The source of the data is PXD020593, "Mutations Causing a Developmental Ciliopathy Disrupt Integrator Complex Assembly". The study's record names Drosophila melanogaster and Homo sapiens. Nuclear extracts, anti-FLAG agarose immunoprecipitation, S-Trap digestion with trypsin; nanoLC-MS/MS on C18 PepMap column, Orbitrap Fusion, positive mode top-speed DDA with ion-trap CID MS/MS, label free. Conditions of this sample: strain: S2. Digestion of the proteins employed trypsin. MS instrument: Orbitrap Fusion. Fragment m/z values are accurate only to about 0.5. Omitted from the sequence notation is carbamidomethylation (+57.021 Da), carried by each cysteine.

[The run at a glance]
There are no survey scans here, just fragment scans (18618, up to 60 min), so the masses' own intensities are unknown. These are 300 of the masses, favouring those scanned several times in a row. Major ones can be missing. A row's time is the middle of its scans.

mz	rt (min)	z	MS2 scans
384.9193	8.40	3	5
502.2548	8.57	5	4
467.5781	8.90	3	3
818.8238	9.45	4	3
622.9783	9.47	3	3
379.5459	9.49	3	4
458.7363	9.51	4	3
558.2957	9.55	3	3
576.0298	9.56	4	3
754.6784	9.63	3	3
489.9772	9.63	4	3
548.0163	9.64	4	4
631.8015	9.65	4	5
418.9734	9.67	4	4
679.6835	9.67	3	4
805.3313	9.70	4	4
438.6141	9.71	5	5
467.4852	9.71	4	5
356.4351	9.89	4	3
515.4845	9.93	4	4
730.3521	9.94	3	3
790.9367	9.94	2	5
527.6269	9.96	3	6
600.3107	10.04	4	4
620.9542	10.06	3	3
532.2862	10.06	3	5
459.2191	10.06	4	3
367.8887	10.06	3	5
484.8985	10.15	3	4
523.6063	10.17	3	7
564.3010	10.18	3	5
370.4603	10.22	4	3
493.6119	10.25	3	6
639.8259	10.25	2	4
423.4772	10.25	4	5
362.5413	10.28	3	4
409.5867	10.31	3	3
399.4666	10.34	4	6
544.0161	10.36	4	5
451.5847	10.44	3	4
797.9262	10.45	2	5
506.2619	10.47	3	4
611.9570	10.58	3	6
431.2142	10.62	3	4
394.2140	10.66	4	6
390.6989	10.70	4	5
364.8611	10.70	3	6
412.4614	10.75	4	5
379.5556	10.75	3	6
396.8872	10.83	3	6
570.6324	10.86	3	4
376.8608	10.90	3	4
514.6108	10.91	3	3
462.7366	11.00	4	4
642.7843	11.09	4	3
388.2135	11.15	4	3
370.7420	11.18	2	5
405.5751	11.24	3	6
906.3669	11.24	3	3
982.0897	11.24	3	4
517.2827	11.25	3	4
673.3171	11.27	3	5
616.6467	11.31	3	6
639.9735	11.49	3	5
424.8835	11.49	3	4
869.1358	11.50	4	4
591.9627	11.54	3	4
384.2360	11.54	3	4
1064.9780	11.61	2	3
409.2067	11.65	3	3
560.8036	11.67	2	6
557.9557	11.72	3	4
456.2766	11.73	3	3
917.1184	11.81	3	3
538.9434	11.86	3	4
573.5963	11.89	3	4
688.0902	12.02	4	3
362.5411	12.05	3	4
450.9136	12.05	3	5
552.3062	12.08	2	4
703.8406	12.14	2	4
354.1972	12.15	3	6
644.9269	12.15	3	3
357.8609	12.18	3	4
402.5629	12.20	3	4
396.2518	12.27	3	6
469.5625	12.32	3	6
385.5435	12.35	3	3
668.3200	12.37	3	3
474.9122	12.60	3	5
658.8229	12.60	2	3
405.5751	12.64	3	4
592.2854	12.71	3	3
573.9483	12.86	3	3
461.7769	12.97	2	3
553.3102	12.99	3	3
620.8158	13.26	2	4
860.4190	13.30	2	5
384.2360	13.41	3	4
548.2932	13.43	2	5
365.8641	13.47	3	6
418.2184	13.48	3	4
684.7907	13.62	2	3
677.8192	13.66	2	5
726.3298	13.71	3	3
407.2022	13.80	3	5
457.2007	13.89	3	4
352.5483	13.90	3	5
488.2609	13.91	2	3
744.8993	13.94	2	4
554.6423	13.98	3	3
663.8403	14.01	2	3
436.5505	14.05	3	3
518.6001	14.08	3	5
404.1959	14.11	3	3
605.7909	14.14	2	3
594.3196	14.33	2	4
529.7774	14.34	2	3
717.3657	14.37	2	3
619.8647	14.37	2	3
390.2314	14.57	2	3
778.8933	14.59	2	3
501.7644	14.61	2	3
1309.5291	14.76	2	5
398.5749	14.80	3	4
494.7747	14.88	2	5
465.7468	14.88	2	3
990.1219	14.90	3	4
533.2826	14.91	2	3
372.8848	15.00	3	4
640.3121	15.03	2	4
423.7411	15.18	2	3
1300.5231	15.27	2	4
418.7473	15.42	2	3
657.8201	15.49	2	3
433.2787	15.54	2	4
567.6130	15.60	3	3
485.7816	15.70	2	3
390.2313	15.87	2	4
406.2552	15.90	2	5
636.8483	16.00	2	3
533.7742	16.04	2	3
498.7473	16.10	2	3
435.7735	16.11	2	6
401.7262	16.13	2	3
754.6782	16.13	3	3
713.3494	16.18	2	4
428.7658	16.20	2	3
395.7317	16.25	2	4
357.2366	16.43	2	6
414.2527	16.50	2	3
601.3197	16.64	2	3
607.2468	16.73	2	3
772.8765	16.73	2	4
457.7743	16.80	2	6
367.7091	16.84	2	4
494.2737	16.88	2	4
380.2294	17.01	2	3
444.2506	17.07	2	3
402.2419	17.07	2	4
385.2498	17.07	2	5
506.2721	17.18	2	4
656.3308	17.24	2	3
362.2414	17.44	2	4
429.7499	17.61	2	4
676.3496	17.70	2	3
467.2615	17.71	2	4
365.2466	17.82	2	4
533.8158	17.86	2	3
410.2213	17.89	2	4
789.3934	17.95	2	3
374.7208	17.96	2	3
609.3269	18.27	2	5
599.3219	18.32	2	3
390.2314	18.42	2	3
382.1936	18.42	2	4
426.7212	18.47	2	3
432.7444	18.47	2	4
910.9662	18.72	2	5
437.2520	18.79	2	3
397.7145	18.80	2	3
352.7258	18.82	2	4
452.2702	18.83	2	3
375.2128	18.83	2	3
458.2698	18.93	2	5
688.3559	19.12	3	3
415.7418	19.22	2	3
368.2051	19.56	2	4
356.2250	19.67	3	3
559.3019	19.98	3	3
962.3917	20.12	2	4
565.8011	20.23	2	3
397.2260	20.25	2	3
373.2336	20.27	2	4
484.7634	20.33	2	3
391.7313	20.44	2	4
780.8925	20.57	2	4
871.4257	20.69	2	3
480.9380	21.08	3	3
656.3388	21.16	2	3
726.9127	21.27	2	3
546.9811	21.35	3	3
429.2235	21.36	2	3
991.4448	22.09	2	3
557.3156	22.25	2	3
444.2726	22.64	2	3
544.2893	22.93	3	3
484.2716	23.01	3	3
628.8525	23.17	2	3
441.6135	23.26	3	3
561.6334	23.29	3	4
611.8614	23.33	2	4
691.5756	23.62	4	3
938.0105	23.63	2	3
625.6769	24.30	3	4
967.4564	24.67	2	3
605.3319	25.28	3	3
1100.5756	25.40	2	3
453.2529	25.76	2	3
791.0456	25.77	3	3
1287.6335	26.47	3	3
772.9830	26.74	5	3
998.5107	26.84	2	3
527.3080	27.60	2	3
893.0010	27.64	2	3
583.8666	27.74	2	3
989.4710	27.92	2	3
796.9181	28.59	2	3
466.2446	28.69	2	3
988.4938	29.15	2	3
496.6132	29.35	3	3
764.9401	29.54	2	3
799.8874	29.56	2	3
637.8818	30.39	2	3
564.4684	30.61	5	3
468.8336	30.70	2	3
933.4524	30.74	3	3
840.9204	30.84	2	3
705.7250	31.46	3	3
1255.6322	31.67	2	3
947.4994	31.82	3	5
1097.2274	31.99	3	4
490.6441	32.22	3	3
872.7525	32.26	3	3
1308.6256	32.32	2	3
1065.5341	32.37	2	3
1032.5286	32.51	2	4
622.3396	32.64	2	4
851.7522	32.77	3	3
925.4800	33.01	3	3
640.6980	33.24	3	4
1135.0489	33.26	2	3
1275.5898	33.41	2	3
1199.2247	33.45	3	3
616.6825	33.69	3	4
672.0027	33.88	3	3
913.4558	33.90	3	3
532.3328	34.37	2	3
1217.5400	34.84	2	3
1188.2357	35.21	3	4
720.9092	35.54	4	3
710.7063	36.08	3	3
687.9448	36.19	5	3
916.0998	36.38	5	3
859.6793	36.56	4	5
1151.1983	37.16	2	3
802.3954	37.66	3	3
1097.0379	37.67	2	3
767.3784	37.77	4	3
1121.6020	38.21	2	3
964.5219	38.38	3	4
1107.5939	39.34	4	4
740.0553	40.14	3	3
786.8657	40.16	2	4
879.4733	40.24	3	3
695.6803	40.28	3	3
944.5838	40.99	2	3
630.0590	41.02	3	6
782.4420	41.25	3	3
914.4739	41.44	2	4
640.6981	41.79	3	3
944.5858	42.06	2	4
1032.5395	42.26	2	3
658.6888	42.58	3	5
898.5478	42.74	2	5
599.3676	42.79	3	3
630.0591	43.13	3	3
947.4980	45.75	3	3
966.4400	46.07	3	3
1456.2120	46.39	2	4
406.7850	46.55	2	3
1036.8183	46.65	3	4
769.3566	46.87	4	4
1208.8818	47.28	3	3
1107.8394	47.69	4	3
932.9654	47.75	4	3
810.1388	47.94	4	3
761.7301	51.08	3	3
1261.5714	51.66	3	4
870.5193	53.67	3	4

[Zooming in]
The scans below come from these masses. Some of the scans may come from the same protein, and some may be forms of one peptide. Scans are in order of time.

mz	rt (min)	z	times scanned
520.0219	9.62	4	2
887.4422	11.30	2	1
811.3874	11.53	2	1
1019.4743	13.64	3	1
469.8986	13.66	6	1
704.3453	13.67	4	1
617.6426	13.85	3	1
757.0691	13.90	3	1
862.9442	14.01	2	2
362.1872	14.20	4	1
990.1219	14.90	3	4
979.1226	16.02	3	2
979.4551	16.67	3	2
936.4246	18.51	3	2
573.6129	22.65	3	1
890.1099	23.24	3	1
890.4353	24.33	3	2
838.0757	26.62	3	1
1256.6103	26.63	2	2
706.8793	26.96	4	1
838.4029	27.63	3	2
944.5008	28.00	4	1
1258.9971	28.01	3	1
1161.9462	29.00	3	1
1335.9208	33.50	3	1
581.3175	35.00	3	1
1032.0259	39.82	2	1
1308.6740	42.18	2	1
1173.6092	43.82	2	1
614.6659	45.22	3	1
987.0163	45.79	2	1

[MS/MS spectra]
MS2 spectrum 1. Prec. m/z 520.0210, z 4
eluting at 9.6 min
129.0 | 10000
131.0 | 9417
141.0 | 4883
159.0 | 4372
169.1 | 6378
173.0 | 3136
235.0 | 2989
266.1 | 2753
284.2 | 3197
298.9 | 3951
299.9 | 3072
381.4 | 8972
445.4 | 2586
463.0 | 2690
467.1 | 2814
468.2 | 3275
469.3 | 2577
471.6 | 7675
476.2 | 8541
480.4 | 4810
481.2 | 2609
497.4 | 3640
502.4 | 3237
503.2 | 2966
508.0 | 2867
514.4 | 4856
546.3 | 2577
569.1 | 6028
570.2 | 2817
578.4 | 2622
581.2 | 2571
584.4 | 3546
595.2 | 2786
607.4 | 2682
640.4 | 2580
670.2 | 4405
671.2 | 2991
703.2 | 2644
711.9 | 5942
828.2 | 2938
What each peak is: 129.0 (y_1-H2O) | 131.0 (a_2) | 381.4 (y_3) | 569.1 (y_5) | 711.9 (y_14 2+) | 141.0 (b_2-H2O) | 670.2 (y_6) | 159.0 (b_2) | 584.4 (y_17 3+) | 468.2 (y_4) | 284.2 (y_2) | 828.2 (y_8) | 570.2 (y_5 M+1) | 266.1 (y_2-H2O) | 640.4 (y_19 3+)
Peptide: SAPATVKPPANQSSATTSPHK
Assignment confidence: 0.90
Alternative assignments: -
Protein: Centrosome-associated zinc finger protein Cp190 (Cp190, Q24478)

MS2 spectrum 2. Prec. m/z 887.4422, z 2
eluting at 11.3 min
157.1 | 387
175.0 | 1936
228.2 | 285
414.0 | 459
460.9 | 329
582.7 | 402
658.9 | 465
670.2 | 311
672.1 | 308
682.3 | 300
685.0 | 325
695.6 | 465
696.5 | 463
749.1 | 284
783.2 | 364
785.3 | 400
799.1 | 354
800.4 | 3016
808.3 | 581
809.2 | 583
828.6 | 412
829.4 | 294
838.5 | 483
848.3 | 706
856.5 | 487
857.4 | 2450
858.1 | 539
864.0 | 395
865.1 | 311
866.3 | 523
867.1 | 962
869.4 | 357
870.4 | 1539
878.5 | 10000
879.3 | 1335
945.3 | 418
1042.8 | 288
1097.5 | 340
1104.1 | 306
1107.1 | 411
What each peak is: 878.5 (precursor-H2O 2+) | 175.0 (y_1) | 414.0 (b_3) | 157.1 (y_1-H2O)
Peptide: RQEEITAEREEIDR
Assignment confidence: 0.90
Alternative assignments: -
Protein: non-specific serine/threonine protein kinase (Tlk, B7Z126)

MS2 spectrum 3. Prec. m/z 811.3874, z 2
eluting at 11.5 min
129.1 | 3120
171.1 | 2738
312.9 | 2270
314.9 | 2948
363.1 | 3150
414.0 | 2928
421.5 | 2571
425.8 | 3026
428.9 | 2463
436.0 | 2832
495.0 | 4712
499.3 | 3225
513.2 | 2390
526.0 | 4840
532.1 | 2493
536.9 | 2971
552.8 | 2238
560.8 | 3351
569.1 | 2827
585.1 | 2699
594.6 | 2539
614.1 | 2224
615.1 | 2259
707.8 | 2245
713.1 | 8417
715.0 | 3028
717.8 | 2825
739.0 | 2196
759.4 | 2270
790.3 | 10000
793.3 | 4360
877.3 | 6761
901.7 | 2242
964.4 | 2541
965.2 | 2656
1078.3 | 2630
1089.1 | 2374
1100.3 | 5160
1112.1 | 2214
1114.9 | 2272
What each peak is: 790.3 (y_8) | 877.3 (y_9) | 363.1 (y_3) | 129.1 (y_1-H2O) | 171.1 (b_2) | 1078.3 (y_11) | 964.4 (y_10) | 532.1 (y_5-NH3)
Peptide: GLATNSNSSPGSSVSEK
Assignment confidence: 0.90
Alternative assignments: -
Protein: RT01152p (CG31160, A0AVX5)

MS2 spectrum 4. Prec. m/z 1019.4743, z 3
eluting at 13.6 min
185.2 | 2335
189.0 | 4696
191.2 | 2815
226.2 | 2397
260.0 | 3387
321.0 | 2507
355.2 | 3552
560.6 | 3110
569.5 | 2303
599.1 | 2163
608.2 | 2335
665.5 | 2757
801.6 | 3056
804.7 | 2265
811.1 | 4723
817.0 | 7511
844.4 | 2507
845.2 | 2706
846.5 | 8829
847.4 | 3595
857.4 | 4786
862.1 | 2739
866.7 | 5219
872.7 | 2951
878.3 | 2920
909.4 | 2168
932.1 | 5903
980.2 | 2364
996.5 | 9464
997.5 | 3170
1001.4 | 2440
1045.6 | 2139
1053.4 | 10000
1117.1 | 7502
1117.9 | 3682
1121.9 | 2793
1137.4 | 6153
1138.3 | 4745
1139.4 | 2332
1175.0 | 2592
What each peak is: 1053.4 (b_21 2+) | 996.5 (b_20 2+) | 817.0 (b_24 3+) | 1117.1 (b_22 2+) | 1137.4 (b_12) | 932.1 (b_19 2+) | 1138.3 (b_12 M+1) | 191.2 (y_2) | 665.5 (b_8) | 226.2 (b_2) | 608.2 (b_7) | 569.5 (b_12 2+)
Peptide: KPNGPGGGSEQQPEKN(+0.98)GAQELQNTTTESTA
Assignment confidence: 0.70
Alternative assignments: KPN(+0.98)GPGGGSEQQPEKNGAQELQNTTTESTA (prob. 0.10)
The fragments leave the site open.
Protein: LD37574p (yps, Q95RE4)

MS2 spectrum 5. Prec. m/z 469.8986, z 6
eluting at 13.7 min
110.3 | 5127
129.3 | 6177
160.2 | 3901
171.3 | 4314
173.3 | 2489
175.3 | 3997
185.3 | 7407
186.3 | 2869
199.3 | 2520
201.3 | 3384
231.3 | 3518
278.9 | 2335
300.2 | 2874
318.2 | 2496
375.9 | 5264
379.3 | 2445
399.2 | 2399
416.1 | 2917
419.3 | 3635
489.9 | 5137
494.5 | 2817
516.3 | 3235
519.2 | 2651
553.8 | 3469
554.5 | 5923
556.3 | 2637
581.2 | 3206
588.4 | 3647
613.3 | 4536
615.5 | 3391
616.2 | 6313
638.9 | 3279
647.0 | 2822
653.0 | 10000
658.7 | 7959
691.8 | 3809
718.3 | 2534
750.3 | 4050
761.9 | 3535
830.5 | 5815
What each peak is: 658.7 (y_16 3+) | 830.5 (y_13 2+) | 375.9 (y_6 2+) | 110.3 (imm. H) | 613.3 (y_5) | 171.3 (a_2) | 750.3 (y_6) | 175.3 (y_1) | 691.8 (y_17 3+) | 419.3 (y_3) | 761.9 (y_12 2+) | 516.3 (b_5) | 647.0 (b_12 2+) | 556.3 (y_4) | 199.3 (b_2) | 278.9 (y_4 2+)
Peptide: VVDDSILVEGKHEERQDDHGHIMR
Assignment confidence: 0.99
Alternative assignments: -
Protein: Heat shock protein 26 (Hsp26, P02517)

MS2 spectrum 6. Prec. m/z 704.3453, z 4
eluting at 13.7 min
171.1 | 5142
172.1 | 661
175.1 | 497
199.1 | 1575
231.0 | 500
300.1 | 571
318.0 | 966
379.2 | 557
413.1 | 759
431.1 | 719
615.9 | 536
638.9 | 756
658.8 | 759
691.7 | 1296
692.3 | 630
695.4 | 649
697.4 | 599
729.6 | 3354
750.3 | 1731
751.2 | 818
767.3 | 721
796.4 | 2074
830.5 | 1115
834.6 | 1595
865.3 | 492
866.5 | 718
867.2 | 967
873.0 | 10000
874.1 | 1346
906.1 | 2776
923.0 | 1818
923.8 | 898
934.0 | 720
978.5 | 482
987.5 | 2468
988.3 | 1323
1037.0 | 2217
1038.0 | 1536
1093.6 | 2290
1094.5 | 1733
The same neutral mass as scan 5, at another charge and at about the same time. Shared peaks include that scan's b_2, y_1, y_6, y_13 2+, y_16 3+ and y_17 3+.
What each peak is: 873.0 (y_22 3+) | 171.1 (a_2) | 729.6 (y_18 3+) | 906.1 (y_23 3+) | 987.5 (y_16 2+) | 1093.6 (y_18 2+) | 1037.0 (y_17 2+) | 796.4 (y_20 3+) | 923.0 (y_15 2+) | 750.3 (y_6) | 834.6 (y_21 3+) | 199.1 (b_2) | 691.7 (y_17 3+) | 830.5 (y_13 2+) | 751.2 (y_6 M+1) | 658.8 (y_16 3+) | 697.4 (y_11 2+) | 615.9 (y_15 3+) | 175.1 (y_1) | 865.3 (y_7) | 978.5 (y_16-H2O 2+)
Peptide: VVDDSILVEGKHEERQDDHGHIMR
Assignment confidence: 0.99
Alternative assignments: -
Protein: Heat shock protein 26 (Hsp26, P02517)

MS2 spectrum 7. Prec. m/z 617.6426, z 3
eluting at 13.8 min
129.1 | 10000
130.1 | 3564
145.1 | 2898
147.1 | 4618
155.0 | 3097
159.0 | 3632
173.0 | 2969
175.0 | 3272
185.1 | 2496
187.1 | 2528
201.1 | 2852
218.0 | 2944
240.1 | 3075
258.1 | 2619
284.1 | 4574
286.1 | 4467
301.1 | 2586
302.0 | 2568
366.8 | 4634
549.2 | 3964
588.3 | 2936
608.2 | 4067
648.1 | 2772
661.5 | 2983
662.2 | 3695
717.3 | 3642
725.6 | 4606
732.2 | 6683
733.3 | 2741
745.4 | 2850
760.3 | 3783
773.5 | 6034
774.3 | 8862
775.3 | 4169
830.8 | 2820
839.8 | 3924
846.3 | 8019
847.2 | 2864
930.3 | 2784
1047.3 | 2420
What each peak is: 846.3 (y_8) | 147.1 (y_1) | 725.6 (y_13 2+) | 549.2 (y_5) | 839.8 (y_15 2+) | 662.2 (y_12 2+) | 155.0 (b_2-H2O) | 173.0 (b_2) | 218.0 (y_2) | 588.3 (y_11 2+) | 145.1 (a_2) | 847.2 (y_8 M+1) | 201.1 (y_2-NH3 or b_4 2+) | 830.8 (y_15-H2O 2+) | 648.1 (y_6)
Peptide: ATEVQFSNKPTVSN(+0.98)EAK
Assignment confidence: 0.95
Alternative assignments: -
Protein: non-specific serine/threonine protein kinase (Tlk, B7Z126)

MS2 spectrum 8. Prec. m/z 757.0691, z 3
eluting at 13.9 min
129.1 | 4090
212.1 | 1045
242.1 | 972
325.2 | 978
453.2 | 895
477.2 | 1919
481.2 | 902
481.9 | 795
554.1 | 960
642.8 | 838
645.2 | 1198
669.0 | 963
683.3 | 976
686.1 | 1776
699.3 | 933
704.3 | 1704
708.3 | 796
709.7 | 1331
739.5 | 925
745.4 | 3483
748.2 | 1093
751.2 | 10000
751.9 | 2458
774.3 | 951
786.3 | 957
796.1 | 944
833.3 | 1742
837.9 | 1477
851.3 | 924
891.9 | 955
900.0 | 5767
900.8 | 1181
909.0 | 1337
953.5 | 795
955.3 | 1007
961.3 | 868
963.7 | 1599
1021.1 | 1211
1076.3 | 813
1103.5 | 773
What each peak is: 751.2 (precursor-H2O 3+) | 900.0 (y_17 2+) | 477.2 (y_5) | 833.3 (y_8) | 704.3 (y_7) | 212.1 (b_2-H2O) | 325.2 (b_3-H2O) | 774.3 (b_14-H2O 2+) | 699.3 (b_20 3+) | 851.3 (y_16 2+) | 481.2 (y_9 2+) | 453.2 (b_4-H2O) | 961.3 (y_9) | 1076.3 (y_10)
Peptide: QTLKPLQGNVNDKENLTGSGR
Assignment confidence: 0.90
Alternative assignments: -
Protein: Geminin (geminin, Q7JX41)

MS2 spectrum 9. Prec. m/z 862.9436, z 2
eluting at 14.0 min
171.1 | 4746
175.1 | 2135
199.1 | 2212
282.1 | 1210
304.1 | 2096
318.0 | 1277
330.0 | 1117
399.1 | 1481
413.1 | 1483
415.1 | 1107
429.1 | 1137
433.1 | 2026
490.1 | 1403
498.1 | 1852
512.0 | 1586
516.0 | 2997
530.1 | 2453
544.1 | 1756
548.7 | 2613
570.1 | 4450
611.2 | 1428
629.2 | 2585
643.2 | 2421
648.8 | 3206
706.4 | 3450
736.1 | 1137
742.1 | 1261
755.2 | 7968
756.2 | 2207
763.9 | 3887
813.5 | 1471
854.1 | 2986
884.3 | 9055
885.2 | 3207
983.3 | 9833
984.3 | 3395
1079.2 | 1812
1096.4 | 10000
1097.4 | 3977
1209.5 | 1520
Relative to scan 5, this peptide measures about 1089.48 Da lighter. Recurring here: scan 5's b_2, b_5 and y_1.
What each peak is: 1096.4 (y_9) | 983.3 (y_8) | 884.3 (y_7) | 755.2 (y_6) | 171.1 (a_2) | 570.1 (y_4) | 1097.4 (y_9 M+1) | 763.9 (y_13 2+) | 706.4 (y_12 2+) | 984.3 (y_8 M+1) | 885.2 (y_7 M+1) | 648.8 (y_11 2+) | 516.0 (b_5) | 854.1 (precursor-H2O 2+) | 548.7 (y_9 2+) | 629.2 (b_6) | 199.1 (b_2) | 756.2 (y_6 M+1) | 175.1 (y_1) | 304.1 (y_2) | 433.1 (y_3) | 498.1 (b_5-H2O) | 1209.5 (y_10) | 813.5 (y_14 2+) | 611.2 (b_6-H2O) | 742.1 (b_7) | 429.1 (b_4) | 415.1 (y_3-H2O)
Peptide: VVDDSILVEGKHEER
Assignment confidence: 0.99
Alternative assignments: -
Protein: Heat shock protein 26 (Hsp26, P02517)

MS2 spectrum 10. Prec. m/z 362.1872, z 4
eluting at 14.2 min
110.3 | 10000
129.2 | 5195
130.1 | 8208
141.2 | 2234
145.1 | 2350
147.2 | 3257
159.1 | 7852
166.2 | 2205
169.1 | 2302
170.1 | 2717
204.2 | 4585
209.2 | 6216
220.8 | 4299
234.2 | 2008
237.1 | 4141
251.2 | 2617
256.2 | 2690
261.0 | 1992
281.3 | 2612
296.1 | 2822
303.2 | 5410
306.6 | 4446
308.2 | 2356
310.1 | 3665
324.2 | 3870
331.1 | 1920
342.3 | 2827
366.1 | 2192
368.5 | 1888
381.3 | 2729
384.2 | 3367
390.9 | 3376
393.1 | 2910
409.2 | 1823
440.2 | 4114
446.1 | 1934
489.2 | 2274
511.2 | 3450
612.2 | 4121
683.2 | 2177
What each peak is: 110.3 (imm. H) | 159.1 (imm. W) | 303.2 (y_3) | 204.2 (y_2) | 306.6 (y_6 2+) | 220.8 (y_4 2+) | 612.2 (y_6) | 440.2 (y_4) | 511.2 (y_5) | 390.9 (y_8 2+) | 147.2 (y_1) | 342.3 (y_7 2+) | 256.2 (y_5 2+) | 683.2 (y_7) | 261.0 (y_8 3+)
Peptide: NDIHWPATAHVGK
Assignment confidence: 0.99
Alternative assignments: -
Protein: Heat shock protein 26 (Hsp26, P02517)

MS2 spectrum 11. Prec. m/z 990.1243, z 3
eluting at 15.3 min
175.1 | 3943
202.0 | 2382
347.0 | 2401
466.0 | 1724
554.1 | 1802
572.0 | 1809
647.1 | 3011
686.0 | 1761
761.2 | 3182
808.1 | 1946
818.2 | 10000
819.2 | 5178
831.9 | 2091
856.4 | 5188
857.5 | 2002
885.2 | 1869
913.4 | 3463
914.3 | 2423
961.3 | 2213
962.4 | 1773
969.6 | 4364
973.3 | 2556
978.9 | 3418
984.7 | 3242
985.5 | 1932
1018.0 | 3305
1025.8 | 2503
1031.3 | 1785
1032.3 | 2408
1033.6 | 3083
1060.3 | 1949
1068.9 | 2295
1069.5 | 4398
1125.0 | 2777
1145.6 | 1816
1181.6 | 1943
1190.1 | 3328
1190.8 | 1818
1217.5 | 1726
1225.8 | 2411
What each peak is: 818.2 (y_9) | 856.4 (y_20 2+) | 819.2 (y_9 M+1) | 969.6 (y_22 2+) | 175.1 (y_1) | 913.4 (y_21 2+) | 1190.1 (y_26 2+) | 761.2 (y_8) | 1033.6 (y_23 2+) | 647.1 (y_7) | 1025.8 (b_22 2+) | 1225.8 (y_27 2+) | 347.0 (y_3) | 202.0 (b_2) | 1068.9 (y_24 2+) | 885.2 (b_9-NH3) | 1031.3 (y_11)
Peptide: SNSTQANQAQLLHNGGGGSGGNVGNSGGVGDR at M+1
Assignment confidence: 0.55
Alternative assignments: SNSTQANQAQLLHN(+0.98)GGGGSGGNVGNSGGVGDR (prob. 0.10); SNSTQAN(+0.98)QAQLLHNGGGGSGGNVGNSGGVGDR (prob. 0.05)
Protein: non-specific serine/threonine protein kinase (Tlk, B7Z126), if the peptide is right

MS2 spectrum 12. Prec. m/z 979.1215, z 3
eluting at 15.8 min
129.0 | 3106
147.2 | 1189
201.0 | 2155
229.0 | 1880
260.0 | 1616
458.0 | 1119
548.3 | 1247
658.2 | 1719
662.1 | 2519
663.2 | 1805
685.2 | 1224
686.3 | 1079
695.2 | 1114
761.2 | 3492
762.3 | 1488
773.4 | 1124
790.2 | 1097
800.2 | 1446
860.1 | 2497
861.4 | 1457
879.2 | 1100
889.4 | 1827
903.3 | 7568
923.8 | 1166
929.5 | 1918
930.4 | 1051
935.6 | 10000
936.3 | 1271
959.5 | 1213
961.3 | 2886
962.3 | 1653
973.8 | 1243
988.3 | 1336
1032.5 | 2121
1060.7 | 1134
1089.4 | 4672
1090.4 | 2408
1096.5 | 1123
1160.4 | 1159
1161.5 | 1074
What each peak is: 1089.4 (y_11) | 761.2 (y_7) | 129.0 (y_1-H2O) | 961.3 (y_9) | 662.1 (y_6) | 860.1 (b_19 2+ or y_8) | 1090.4 (y_11 M+1) | 1032.5 (y_10) | 962.3 (y_9 M+1) | 260.0 (y_2 or b_2) | 762.3 (y_7 M+1) | 548.3 (y_5) | 685.2 (b_6) | 147.2 (y_1) | 923.8 (b_21 2+) | 1160.4 (y_12) | 879.2 (b_20-H2O 2+)
Peptide: KMPPCATSADEAGSGGGSGGAGATVVNNSSLK
Assignment confidence: 0.90
Alternative assignments: -
Protein: non-specific serine/threonine protein kinase (Tlk, B7Z126)

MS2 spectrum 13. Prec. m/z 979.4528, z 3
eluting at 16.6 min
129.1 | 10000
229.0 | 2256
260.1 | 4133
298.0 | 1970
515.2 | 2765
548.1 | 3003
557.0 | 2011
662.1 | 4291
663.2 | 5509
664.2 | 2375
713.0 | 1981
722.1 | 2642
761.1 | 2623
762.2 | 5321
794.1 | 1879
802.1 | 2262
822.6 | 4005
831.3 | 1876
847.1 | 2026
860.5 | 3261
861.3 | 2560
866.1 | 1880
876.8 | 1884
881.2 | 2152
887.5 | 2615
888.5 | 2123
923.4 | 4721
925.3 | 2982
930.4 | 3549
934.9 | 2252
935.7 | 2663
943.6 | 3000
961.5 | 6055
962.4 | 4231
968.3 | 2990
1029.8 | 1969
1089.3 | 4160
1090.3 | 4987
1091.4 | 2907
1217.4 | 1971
What each peak is: 129.1 (y_1-H2O) | 961.5 (y_9) | 662.1 (y_6) | 962.4 (y_9 M+1) | 1089.3 (y_11) | 260.1 (y_2) | 860.5 (y_8) | 548.1 (y_5) | 761.1 (y_7) | 1217.4 (y_13) | 1029.8 (b_24-NH3 2+ or b_24-H2O 2+) | 831.3 (b_18 2+)
Peptide: KMPPCATSADEAGSGGGSGGAGATVVNNSSLK at M+1
Assignment confidence: 0.50
Alternative assignments: KMPPCATSADEAGSGGGSGGAGATVVN(+0.98)NSSLK (prob. 0.25)
The 1 Da shift has two readings: isotope or deamidation.
Protein: non-specific serine/threonine protein kinase (Tlk, B7Z126), if the peptide is right

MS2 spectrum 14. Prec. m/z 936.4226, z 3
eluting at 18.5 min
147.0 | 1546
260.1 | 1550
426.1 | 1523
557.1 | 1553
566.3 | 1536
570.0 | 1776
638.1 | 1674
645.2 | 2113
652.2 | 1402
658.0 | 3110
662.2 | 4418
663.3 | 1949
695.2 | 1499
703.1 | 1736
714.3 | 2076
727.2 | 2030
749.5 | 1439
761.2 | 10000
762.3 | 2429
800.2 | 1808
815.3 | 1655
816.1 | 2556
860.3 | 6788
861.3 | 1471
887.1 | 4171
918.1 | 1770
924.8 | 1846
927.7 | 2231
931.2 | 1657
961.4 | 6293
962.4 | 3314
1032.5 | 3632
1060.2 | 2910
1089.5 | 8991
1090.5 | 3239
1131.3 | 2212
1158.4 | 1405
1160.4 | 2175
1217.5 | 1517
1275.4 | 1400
Against scan 12, this peptide measures about 128.10 Da lighter. Shared peaks include that scan's y_1, y_6, y_7, y_9, y_10, y_11 and y_12. Shifted by that mass: scan 12's b_6 to 557.1 (b_5 here).
What each peak is: 761.2 (y_7) | 1089.5 (y_11) | 860.3 (y_8) | 961.4 (y_9) | 662.2 (y_6) | 1032.5 (y_10) | 962.4 (y_9 M+1) | 1090.5 (y_11 M+1) | 658.0 (b_6) | 1060.2 (b_10) | 816.1 (b_8) | 762.3 (y_7 M+1) | 1131.3 (b_11) | 1160.4 (y_12) | 645.2 (y_6-NH3) | 727.2 (b_7-H2O) | 663.3 (y_6 M+1) | 638.1 (b_13 2+ or y_14 2+) | 931.2 (b_9) | 815.3 (b_19-H2O 2+) | 557.1 (b_5) | 260.1 (y_2) | 147.0 (y_1) | 566.3 (b_11 2+) | 1217.5 (y_13) | 695.2 (b_15 2+) | 861.3 (y_8 M+1) | 1275.4 (b_13)
Peptide: MPPCATSADEAGSGGGSGGAGATVVNNSSLK
Assignment confidence: 0.99
Alternative assignments: -
Protein: non-specific serine/threonine protein kinase (Tlk, B7Z126)

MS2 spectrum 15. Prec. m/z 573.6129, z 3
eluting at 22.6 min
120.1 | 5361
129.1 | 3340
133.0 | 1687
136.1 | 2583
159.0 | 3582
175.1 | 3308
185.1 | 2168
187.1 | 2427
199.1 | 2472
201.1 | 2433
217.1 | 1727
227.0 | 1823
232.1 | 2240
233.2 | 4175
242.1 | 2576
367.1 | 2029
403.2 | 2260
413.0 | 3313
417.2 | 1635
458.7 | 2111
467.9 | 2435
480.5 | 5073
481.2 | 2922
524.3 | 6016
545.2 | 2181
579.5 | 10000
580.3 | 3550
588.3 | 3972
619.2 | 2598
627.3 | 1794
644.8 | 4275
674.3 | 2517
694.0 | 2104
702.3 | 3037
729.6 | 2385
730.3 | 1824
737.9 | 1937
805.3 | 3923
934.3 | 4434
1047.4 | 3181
What each peak is: 524.3 (y_8 2+) | 934.3 (y_7) | 644.8 (y_10 2+) | 588.3 (y_9 2+) | 805.3 (y_6) | 413.0 (b_4-H2O) | 175.1 (y_1) | 1047.4 (y_8) | 702.3 (y_11 2+) | 674.3 (y_5) | 467.9 (y_7 2+) | 403.2 (y_6 2+) | 545.2 (y_4) | 458.7 (y_7-H2O 2+) | 737.9 (y_12 2+) | 227.0 (b_2-H2O) | 417.2 (y_3)
Peptide: EDADLQLEMEKLER
Assignment confidence: 0.99
Alternative assignments: -
Protein: non-specific serine/threonine protein kinase (Tlk, B7Z126)

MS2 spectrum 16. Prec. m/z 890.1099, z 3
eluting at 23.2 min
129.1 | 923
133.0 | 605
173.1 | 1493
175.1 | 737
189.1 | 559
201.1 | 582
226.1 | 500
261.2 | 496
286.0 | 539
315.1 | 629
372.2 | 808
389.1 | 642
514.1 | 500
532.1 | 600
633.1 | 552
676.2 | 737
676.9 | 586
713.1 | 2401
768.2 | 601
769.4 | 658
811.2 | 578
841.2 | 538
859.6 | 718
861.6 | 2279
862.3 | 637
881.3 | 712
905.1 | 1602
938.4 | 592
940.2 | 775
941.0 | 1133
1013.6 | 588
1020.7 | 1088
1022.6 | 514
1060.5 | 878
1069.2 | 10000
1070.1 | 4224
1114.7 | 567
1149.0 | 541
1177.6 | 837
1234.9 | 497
What each peak is: 1069.2 (y_20 2+) | 713.1 (y_20 3+) | 861.6 (y_16 2+) | 905.1 (y_17 2+) | 173.1 (a_2) | 1020.7 (y_19 2+) | 1060.5 (y_20-NH3 2+ or y_20-H2O 2+) | 1177.6 (y_22 2+) | 372.2 (b_4) | 175.1 (y_1) | 315.1 (b_3) | 532.1 (b_5) | 201.1 (b_2) | 1149.0 (y_21 2+) | 514.1 (b_5-H2O)
Peptide: SINGCPCASPICPSSPAGQVLALRR
Assignment confidence: 0.90
Alternative assignments: -
Protein: Heat shock protein 26 (Hsp26, P02517)

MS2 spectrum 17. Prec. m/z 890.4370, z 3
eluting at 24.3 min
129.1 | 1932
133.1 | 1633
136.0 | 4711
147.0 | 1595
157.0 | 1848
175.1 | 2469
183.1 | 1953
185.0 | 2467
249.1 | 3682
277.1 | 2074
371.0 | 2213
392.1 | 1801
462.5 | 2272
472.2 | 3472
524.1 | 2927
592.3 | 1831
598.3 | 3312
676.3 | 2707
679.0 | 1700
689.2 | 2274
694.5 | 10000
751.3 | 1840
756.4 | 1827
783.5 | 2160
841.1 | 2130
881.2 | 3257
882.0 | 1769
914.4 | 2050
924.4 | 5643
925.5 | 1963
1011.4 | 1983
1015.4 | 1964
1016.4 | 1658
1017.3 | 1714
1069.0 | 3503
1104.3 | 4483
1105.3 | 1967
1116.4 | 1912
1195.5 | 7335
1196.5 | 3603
What each peak is: 1195.5 (y_12) | 924.4 (y_9) | 1104.3 (b_10) | 1196.5 (y_12 M+1) | 472.2 (y_4) | 598.3 (y_12 2+) | 175.1 (y_1) | 689.2 (b_6) | 783.5 (y_15 2+) | 1011.4 (y_10) | 1105.3 (b_10 M+1) | 925.5 (y_9 M+1) | 129.1 (a_1) | 157.0 (y_1-H2O) | 756.4 (y_7) | 1017.3 (b_9)
Peptide: RSIN(+0.98)GCPCASPICPSSPAGQVLALR
Assignment confidence: 0.85
Alternative assignments: -
Protein: Heat shock protein 26 (Hsp26, P02517)

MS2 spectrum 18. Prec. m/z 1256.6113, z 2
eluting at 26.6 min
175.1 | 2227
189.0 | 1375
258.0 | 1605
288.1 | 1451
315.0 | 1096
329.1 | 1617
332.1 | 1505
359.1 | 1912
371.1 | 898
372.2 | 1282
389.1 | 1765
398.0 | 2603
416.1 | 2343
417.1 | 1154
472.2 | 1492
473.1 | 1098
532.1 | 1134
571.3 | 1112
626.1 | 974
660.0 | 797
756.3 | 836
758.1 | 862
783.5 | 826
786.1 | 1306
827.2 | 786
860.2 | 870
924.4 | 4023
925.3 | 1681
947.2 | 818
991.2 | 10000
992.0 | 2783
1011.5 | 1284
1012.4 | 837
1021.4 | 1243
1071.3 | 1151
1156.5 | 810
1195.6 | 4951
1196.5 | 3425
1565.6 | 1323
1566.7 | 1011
Against scan 16, this peptide measures about 156.10 Da lighter. The peaks in common include scan 16's b_3, b_4, b_5 and y_1. Moved by the same mass, divided by the ion's charge: scan 16's y_16 2+ to 783.5 (y_15 2+ here), y_20 2+ to 991.2 (y_19 2+ here).
What each peak is: 991.2 (y_19 2+) | 1195.6 (y_12) | 924.4 (y_9) | 1196.5 (y_12 M+1) | 175.1 (y_1) | 359.1 (y_3) | 925.3 (y_9 M+1) | 472.2 (y_4) | 288.1 (y_2) | 1565.6 (y_15) | 1011.5 (y_10) | 372.2 (b_4) | 532.1 (b_5) | 571.3 (y_5) | 315.0 (b_3) | 1566.7 (y_15 M+1) | 860.2 (b_8) | 1012.4 (y_10 M+1) | 756.3 (y_7) | 783.5 (y_15 2+) | 947.2 (b_9) | 1156.5 (y_22 2+)
Peptide: SINGCPCASPICPSSPAGQVLALR
Assignment confidence: 0.99
Alternative assignments: -
Protein: Heat shock protein 26 (Hsp26, P02517)

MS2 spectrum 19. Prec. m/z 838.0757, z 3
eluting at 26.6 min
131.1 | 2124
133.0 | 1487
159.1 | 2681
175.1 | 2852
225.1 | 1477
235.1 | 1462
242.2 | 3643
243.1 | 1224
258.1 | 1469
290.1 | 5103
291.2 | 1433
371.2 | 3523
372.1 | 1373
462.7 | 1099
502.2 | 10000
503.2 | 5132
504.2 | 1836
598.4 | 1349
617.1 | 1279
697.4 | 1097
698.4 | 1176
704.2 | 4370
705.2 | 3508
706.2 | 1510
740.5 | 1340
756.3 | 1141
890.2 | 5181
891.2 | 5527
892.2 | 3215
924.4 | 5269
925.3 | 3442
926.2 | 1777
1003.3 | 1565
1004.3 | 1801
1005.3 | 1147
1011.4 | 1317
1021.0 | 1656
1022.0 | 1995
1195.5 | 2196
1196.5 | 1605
Same neutral mass as scan 18, at another charge and at about the same time. The peaks in common include scan 18's y_1, y_7, y_9, y_10 and y_12.
What each peak is: 924.4 (y_9) | 925.3 (y_9 M+1) | 175.1 (y_1) | 1195.5 (y_12) | 1021.0 (b_20 2+) | 1196.5 (y_12 M+1) | 598.4 (y_12 2+) | 1011.4 (y_10) | 756.3 (y_7) | 462.7 (y_9 2+)
Peptide: SINGCPCASPICPSSPAGQVLALR
Assignment confidence: 0.90
Alternative assignments: -
Protein: Heat shock protein 26 (Hsp26, P02517)

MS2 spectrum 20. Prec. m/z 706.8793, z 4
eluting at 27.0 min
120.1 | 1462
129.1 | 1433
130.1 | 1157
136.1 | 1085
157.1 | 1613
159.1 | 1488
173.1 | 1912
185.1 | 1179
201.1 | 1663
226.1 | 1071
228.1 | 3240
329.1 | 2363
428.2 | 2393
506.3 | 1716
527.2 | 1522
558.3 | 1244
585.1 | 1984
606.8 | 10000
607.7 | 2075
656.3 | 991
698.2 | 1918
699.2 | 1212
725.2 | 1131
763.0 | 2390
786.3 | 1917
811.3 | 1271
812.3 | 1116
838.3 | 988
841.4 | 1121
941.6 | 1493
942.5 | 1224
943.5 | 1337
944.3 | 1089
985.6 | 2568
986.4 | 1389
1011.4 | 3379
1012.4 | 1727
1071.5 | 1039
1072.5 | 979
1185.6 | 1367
What each peak is: 606.8 (y_11 2+) | 1011.4 (y_9) | 985.6 (y_19 2+) | 428.2 (b_4) | 763.0 (y_14 2+) | 329.1 (b_3) | 786.3 (y_7) | 173.1 (a_2) | 201.1 (b_2) | 527.2 (b_5) | 129.1 (y_1-H2O) | 725.2 (b_7-NH3) | 838.3 (b_8-NH3)
Peptide: AEQVVSQLSSDGVLTVSIPKPQAVEDK
Assignment confidence: 0.99
Alternative assignments: -
Protein: Heat shock protein 26 (Hsp26, P02517)

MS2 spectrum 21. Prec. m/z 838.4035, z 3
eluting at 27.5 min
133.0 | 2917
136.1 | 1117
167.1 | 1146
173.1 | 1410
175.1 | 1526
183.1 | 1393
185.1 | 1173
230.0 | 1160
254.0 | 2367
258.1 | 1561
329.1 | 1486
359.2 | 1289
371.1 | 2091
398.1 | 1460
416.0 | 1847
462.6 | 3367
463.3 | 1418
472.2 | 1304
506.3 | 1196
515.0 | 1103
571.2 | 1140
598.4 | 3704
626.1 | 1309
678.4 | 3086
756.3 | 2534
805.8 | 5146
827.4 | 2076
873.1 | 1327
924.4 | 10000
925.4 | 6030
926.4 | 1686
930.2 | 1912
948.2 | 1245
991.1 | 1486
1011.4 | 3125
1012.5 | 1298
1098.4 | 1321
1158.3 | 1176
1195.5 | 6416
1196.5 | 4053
Compared with scan 18, the neutral mass is about 0.98 Da heavier. Shared peaks include scan 18's y_3, y_4, y_5, y_7, y_9, y_10, y_12 and y_19 2+.
What each peak is: 924.4 (y_9) | 1195.5 (y_12) | 925.4 (y_9 M+1) | 1196.5 (y_12 M+1) | 598.4 (y_12 2+) | 462.6 (y_9 2+) | 1011.4 (y_10) | 678.4 (y_13 2+) | 756.3 (y_7) | 827.4 (y_8) | 930.2 (b_9-H2O) | 175.1 (y_1) | 991.1 (y_19 2+) | 1098.4 (y_11) | 472.2 (y_4) | 1012.5 (y_10 M+1) | 359.2 (y_3) | 948.2 (b_9) | 506.3 (y_10 2+) | 1158.3 (b_11) | 571.2 (y_5) | 515.0 (b_5-H2O)
Peptide: SIN(+0.98)GCPCASPICPSSPAGQVLALR
Assignment confidence: 0.90
Alternative assignments: -
Protein: Heat shock protein 26 (Hsp26, P02517)

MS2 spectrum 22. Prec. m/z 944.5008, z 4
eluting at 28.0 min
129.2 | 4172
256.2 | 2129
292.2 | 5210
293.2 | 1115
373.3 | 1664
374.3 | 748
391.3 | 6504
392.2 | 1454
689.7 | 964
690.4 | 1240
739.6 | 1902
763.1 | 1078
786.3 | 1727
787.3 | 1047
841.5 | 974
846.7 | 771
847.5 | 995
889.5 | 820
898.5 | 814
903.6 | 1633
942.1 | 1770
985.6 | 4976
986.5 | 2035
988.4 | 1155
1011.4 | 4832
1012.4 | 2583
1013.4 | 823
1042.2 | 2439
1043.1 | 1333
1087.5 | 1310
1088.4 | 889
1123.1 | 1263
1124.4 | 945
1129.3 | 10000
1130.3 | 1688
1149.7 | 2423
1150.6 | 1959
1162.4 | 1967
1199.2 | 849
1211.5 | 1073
Compared with scan 20, this peptide measures about 950.49 Da heavier. The peaks in common include that scan's y_7, y_9, y_14 2+ and y_19 2+.
What each peak is: 1129.3 (y_32 3+ or b_32 3+) | 391.3 (y_3 or b_3) | 292.2 (b_2) | 985.6 (y_19 2+) | 1011.4 (y_9) | 129.2 (y_1-H2O) | 1012.4 (y_9 M+1) | 1042.2 (y_20 2+) | 1149.7 (y_22 2+) | 739.6 (b_13 2+) | 942.1 (y_18 2+) | 786.3 (y_7) | 373.3 (b_3-H2O or y_3-H2O) | 903.6 (b_16 2+) | 763.1 (y_14 2+) | 1211.5 (y_11) | 787.3 (y_7 M+1) | 1124.4 (y_10) | 1199.2 (y_23 2+) | 889.5 (y_17-H2O 2+) | 898.5 (y_17 2+) | 846.7 (b_15 2+)
Peptide: YKVPDGYKAEQVVSQLSSDGVLTVSIPKPQAVEDK
Assignment confidence: 0.90
Alternative assignments: -
Protein: Heat shock protein 26 (Hsp26, P02517)

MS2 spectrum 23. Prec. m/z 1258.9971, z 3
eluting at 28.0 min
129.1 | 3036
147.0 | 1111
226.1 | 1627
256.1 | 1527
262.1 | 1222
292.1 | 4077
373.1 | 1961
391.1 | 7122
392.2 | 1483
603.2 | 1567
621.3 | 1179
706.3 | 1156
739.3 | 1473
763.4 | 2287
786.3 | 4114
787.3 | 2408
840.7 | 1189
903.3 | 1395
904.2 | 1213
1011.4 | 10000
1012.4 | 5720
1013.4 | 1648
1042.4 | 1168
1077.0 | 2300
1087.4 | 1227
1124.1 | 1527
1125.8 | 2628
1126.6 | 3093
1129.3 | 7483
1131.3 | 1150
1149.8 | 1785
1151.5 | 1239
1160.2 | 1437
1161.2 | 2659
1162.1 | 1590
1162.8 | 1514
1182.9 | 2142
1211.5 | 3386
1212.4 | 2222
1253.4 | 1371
The same neutral mass as scan 22, at another charge and at about the same time. Shared peaks include that scan's b_2, b_13 2+, b_16 2+, y_7, y_9, y_11, y_20 2+ and y_22 2+.
What each peak is: 1011.4 (y_9) | 1129.3 (b_32 3+ or y_32 3+) | 391.1 (y_3 or b_3) | 1012.4 (y_9 M+1) | 786.3 (y_7) | 292.1 (b_2) | 1211.5 (y_11) | 129.1 (y_1-H2O) | 787.3 (y_7 M+1) | 1077.0 (b_20 2+) | 1212.4 (y_11 M+1) | 1182.9 (b_22 2+) | 373.1 (y_3-H2O or b_3-H2O) | 1149.8 (y_22 2+) | 603.2 (b_5) | 739.3 (b_13 2+) | 903.3 (b_16 2+) | 1151.5 (b_10) | 262.1 (y_2) | 1042.4 (y_20 2+) | 706.3 (y_13 2+) | 147.0 (y_1)
Peptide: YKVPDGYKAEQVVSQLSSDGVLTVSIPKPQAVEDK
Assignment confidence: 0.90
Alternative assignments: -
Protein: Heat shock protein 26 (Hsp26, P02517)

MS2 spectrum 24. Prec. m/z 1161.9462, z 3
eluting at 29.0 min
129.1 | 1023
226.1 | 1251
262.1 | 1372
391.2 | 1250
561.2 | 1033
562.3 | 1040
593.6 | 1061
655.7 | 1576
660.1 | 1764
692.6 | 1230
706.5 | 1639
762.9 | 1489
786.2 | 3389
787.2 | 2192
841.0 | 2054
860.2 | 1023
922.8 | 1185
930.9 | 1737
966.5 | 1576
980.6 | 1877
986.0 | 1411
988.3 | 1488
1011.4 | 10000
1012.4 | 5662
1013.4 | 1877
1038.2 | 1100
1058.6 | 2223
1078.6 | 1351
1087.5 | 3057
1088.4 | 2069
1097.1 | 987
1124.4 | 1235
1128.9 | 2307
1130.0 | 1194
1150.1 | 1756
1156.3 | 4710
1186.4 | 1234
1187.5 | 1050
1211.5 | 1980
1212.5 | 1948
Compared with scan 23, this peptide measures about 291.15 Da lighter. The peaks in common include that scan's y_2, y_7, y_9, y_11, y_13 2+ and y_22 2+. Shifted by that mass, divided by the ion's charge: that scan's b_10 to 860.2 (b_8 here), b_20 2+ to 930.9 (b_18 2+ here).
What each peak is: 1011.4 (y_9) | 1012.4 (y_9 M+1) | 786.2 (y_7) | 1087.5 (b_21 2+ or b_10) | 1128.9 (y_32 3+ or b_22-NH3 2+) | 787.2 (y_7 M+1) | 841.0 (y_16 2+) | 1211.5 (y_11) | 980.6 (b_19 2+) | 660.1 (b_6) | 1150.1 (y_22 2+) | 930.9 (b_18 2+) | 706.5 (y_13 2+) | 655.7 (y_12 2+) | 762.9 (y_14 2+) | 988.3 (b_9) | 262.1 (y_2) | 1078.6 (b_21-H2O 2+) | 1124.4 (y_10) | 1186.4 (b_11) | 1187.5 (b_11 M+1) | 561.2 (y_5) | 860.2 (b_8)
Peptide: VPDGYKAEQVVSQLSSDGVLTVSIPKPQAVEDK
Assignment confidence: 0.99
Alternative assignments: -
Protein: Heat shock protein 26 (Hsp26, P02517)

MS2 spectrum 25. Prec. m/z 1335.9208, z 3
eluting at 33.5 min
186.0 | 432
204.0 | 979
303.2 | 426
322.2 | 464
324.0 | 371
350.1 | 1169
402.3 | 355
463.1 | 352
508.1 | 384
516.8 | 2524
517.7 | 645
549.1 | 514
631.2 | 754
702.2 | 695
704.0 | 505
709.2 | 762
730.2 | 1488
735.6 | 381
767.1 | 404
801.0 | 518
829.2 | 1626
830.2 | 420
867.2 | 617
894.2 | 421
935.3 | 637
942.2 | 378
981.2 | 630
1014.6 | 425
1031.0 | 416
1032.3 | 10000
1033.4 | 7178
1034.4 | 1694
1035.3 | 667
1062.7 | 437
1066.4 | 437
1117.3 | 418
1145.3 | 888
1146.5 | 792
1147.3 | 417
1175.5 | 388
What each peak is: 1032.3 (y_9) | 1033.4 (y_9 M+1) | 516.8 (y_9 2+) | 829.2 (y_13 2+) | 204.0 (y_2) | 1145.3 (y_10) | 1146.5 (y_10 M+1) | 709.2 (y_6) | 935.3 (y_8) | 981.2 (b_8) | 867.2 (b_7) | 549.1 (y_5) | 704.0 (b_6) | 186.0 (y_2-H2O) | 303.2 (y_3) | 402.3 (y_4)
Peptide: VMDDENYNPDHGMDLTSQGAGTYWYLPPECFVVGK
Assignment confidence: 0.90
Alternative assignments: -
Protein: non-specific serine/threonine protein kinase (Tlk, B7Z126)

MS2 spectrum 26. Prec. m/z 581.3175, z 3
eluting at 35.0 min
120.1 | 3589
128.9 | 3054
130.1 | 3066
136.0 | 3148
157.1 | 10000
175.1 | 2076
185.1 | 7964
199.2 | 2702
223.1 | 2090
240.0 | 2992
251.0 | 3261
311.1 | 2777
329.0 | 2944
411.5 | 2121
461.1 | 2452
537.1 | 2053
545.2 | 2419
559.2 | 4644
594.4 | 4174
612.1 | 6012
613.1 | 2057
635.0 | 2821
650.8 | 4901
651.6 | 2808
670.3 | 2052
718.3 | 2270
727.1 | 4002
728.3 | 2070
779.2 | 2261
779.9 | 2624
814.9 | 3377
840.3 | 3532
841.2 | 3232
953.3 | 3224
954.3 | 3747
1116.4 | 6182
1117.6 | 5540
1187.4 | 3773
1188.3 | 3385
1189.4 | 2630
What each peak is: 157.1 (a_2 or y_1-H2O) | 185.1 (b_2) | 1116.4 (y_8) | 612.1 (y_4) | 1117.6 (y_8 M+1) | 650.8 (y_10 2+) | 559.2 (y_8 2+) | 594.4 (y_9 2+) | 727.1 (y_5) | 1187.4 (y_9) | 840.3 (y_6) | 1188.3 (y_9 M+1) | 814.9 (y_14 2+) | 953.3 (y_7) | 136.0 (imm. Y) | 329.0 (b_4) | 311.1 (b_4-H2O) | 779.9 (y_13 2+) | 718.3 (b_13-H2O 2+) | 175.1 (y_1) | 728.3 (y_5 M+1) | 613.1 (y_4 M+1) | 537.1 (b_6-H2O)
Peptide: LAGSLIAYLIDHWNR
Assignment confidence: 0.99
Alternative assignments: -
Protein: RE17665p (Dmel\CG8191, Q9VXR2)

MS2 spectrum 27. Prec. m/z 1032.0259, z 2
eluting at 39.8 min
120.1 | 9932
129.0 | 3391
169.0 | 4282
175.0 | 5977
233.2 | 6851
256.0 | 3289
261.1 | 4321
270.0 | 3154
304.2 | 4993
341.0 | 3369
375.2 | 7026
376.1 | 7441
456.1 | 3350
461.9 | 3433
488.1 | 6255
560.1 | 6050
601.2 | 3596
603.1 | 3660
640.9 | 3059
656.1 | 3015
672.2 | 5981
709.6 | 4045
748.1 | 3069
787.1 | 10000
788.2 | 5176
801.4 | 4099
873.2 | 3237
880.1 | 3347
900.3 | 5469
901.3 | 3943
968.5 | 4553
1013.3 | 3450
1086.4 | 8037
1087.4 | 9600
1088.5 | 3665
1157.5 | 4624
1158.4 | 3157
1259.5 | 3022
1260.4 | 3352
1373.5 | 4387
What each peak is: 1086.4 (y_9) | 376.1 (b_3) | 375.2 (y_3) | 233.2 (a_2) | 488.1 (y_4) | 560.1 (b_5-NH3) | 672.2 (y_6) | 175.0 (y_1) | 900.3 (y_8) | 1157.5 (y_10) | 1373.5 (y_12) | 261.1 (b_2) | 901.3 (y_8 M+1) | 601.2 (y_5) | 1158.4 (y_10 M+1)
Peptide: FLDNSIDTAWLDALIAER
Assignment confidence: 0.99
Alternative assignments: -
Protein: Acetyl-CoA carboxylase, isoform A (Acc, A1Z784)

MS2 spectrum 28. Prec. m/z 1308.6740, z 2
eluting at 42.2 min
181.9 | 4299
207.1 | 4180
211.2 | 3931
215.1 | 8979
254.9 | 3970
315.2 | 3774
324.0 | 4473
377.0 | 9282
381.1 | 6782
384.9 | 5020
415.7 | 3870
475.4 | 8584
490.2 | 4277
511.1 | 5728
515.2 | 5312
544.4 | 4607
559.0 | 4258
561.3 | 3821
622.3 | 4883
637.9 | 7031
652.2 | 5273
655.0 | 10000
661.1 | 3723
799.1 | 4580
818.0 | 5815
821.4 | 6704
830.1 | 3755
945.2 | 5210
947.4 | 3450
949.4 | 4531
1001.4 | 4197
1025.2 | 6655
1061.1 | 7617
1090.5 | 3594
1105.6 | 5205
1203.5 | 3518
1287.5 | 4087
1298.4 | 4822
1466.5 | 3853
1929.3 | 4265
What each peak is: none
Peptide: unassigned

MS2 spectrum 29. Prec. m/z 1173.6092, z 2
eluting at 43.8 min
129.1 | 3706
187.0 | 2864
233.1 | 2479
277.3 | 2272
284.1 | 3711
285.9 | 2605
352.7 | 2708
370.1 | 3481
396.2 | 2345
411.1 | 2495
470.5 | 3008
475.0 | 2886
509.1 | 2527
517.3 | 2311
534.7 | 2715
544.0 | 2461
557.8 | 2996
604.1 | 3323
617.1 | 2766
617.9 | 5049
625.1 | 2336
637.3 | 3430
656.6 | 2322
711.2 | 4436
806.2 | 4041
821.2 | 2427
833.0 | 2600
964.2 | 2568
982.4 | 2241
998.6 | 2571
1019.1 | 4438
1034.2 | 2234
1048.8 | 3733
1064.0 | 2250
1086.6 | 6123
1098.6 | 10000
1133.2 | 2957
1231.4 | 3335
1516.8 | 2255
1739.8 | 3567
What each peak is: 1086.6 (y_10) | 711.2 (y_7) | 806.2 (y_8-H2O) | 129.1 (y_1-H2O) | 370.1 (y_4-H2O) | 534.7 (y_10-H2O 2+ or b_4) | 964.2 (y_17 2+) | 544.0 (y_10 2+)
Peptide: (+42.01)-MDMDLEQLKNDFLPLIAGIK
Assignment confidence: 0.45
Alternative assignments: -
Protein: Bonus, isoform C (bon, A0A0B4KGE5), if the peptide is right

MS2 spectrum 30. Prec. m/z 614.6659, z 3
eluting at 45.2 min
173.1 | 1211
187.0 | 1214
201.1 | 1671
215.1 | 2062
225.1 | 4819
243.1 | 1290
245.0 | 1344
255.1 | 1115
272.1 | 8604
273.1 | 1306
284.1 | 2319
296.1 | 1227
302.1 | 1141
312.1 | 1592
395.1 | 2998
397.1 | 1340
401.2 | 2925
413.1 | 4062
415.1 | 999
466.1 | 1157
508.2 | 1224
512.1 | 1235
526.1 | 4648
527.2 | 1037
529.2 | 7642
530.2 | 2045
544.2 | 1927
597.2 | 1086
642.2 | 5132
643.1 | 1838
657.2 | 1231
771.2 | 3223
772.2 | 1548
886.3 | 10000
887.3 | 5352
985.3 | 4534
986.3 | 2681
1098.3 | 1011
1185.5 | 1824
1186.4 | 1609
What each peak is: 886.3 (y_7) | 272.1 (y_2) | 529.2 (y_4) | 887.3 (y_7 M+1) | 642.2 (y_5) | 225.1 (b_2-H2O) | 526.1 (b_5-H2O) | 985.3 (y_8) | 413.1 (b_4-H2O) | 771.2 (y_6) | 401.2 (y_3) | 986.3 (y_8 M+1) | 215.1 (a_2) | 530.2 (y_4 M+1) | 544.2 (b_5) | 643.1 (y_5 M+1) | 1185.5 (y_10) | 201.1 (y_3 2+) | 1186.4 (y_10 M+1) | 772.2 (y_6 M+1) | 243.1 (b_2) | 512.1 (y_4-NH3) | 657.2 (b_6) | 255.1 (y_2-NH3) | 527.2 (b_5-H2O M+1) | 1098.3 (y_9)
Peptide: (+42.01)-SLSTLLSLVDELQEPR
Assignment confidence: 0.99
Alternative assignments: -
Protein: Heat shock protein 26 (Hsp26, P02517)

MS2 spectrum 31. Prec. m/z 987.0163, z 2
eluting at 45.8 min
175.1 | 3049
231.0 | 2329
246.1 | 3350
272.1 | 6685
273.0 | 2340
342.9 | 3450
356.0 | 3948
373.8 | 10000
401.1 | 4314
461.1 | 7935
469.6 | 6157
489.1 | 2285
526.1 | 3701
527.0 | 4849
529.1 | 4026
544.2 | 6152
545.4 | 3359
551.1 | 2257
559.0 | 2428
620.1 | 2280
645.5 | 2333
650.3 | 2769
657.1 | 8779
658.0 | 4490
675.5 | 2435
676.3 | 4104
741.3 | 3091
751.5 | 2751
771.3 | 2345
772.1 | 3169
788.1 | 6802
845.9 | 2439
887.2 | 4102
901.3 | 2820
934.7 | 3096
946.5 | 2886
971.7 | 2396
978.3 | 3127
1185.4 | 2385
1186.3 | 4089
Against scan 30, this peptide measures about 131.04 Da heavier. Recurring here: that scan's y_2, y_3, y_4, y_6 and y_10. Shifted by that mass: that scan's b_2 to 373.8 (b_3 here), b_6 to 788.1 (b_7 here).
What each peak is: 373.8 (b_3) | 657.1 (b_6-H2O) | 461.1 (b_4) | 788.1 (b_7) | 272.1 (y_2) | 544.2 (b_5-H2O) | 658.0 (b_6-H2O M+1) | 401.1 (y_3) | 529.1 (y_4) | 356.0 (b_3-H2O) | 978.3 (precursor-H2O 2+) | 175.1 (y_1) | 650.3 (y_11 2+) | 1185.4 (y_10) | 771.3 (y_6)
Peptide: (+42.01)-MSLSTLLSLVDELQEPR
Assignment confidence: 0.98
Alternative assignments: -
Protein: Heat shock protein 26 (Hsp26, P02517)

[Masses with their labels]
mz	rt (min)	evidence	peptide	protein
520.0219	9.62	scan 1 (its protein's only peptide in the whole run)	SAPATVKPPANQSSATTSPHK	Cp190 (rests on one peptide)
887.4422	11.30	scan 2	RQEEITAEREEIDR	Tlk
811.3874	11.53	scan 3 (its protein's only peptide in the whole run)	GLATNSNSSPGSSVSEK	RT01152p (A0AVX5) (rests on one peptide)
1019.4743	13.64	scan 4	KPNGPGGGSEQQPEKN(+0.98)GAQELQNTTTESTA (site uncertain)	yps
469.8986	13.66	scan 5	VVDDSILVEGKHEERQDDHGHIMR	Hsp26
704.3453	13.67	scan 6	VVDDSILVEGKHEERQDDHGHIMR	Hsp26
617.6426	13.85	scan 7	ATEVQFSNKPTVSN(+0.98)EAK	Tlk
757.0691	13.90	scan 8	QTLKPLQGNVNDKENLTGSGR	geminin
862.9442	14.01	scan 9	VVDDSILVEGKHEER	Hsp26
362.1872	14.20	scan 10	NDIHWPATAHVGK	Hsp26
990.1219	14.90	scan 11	SNSTQANQAQLLHNGGGGSGGNVGNSGGVGDR at M+1 (uncertain)	Tlk, if the peptide is right
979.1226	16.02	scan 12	KMPPCATSADEAGSGGGSGGAGATVVNNSSLK	Tlk
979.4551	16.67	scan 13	KMPPCATSADEAGSGGGSGGAGATVVNNSSLK at M+1 (uncertain)	Tlk, if the peptide is right
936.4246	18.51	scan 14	MPPCATSADEAGSGGGSGGAGATVVNNSSLK	Tlk
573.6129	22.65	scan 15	EDADLQLEMEKLER	Tlk
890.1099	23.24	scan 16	SINGCPCASPICPSSPAGQVLALRR	Hsp26
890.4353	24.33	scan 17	RSIN(+0.98)GCPCASPICPSSPAGQVLALR	Hsp26
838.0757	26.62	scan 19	SINGCPCASPICPSSPAGQVLALR	Hsp26
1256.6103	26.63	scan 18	SINGCPCASPICPSSPAGQVLALR	Hsp26
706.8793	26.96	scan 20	AEQVVSQLSSDGVLTVSIPKPQAVEDK	Hsp26
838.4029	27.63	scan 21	SIN(+0.98)GCPCASPICPSSPAGQVLALR	Hsp26
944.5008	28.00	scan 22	YKVPDGYKAEQVVSQLSSDGVLTVSIPKPQAVEDK	Hsp26
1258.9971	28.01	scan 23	YKVPDGYKAEQVVSQLSSDGVLTVSIPKPQAVEDK	Hsp26
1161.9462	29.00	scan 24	VPDGYKAEQVVSQLSSDGVLTVSIPKPQAVEDK	Hsp26
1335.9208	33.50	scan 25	VMDDENYNPDHGMDLTSQGAGTYWYLPPECFVVGK	Tlk
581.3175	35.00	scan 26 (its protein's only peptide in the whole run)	LAGSLIAYLIDHWNR	RE17665p (Q9VXR2) (rests on one peptide)
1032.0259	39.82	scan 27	FLDNSIDTAWLDALIAER	Acc
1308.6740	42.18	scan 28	unassigned	-
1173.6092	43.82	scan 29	(+42.01)-MDMDLEQLKNDFLPLIAGIK (only a guess)	bon, if the peptide is right
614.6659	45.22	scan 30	(+42.01)-SLSTLLSLVDELQEPR	Hsp26
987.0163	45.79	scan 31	(+42.01)-MSLSTLLSLVDELQEPR	Hsp26

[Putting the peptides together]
- Scans 2, 7, 12, 14, 15 and 25: 6 peptides of non-specific serine/threonine protein kinase (Tlk, B7Z126). These scans cover residues 458-489, 897-910, 1107-1120, 1307-1341 and 1387-1403 of its 1489 residues. Scans 11 and 13 may belong here too.
- Scans 5, 6, 9, 10, 16, 17, 18, 19, 20, 21, 22, 23, 24, 30 and 31: 11 peptides of Heat shock protein 26 (Hsp26, P02517). These scans cover residues 1-17, 43-68, 74-86, 107-130 and 136-170 of its 208 residues.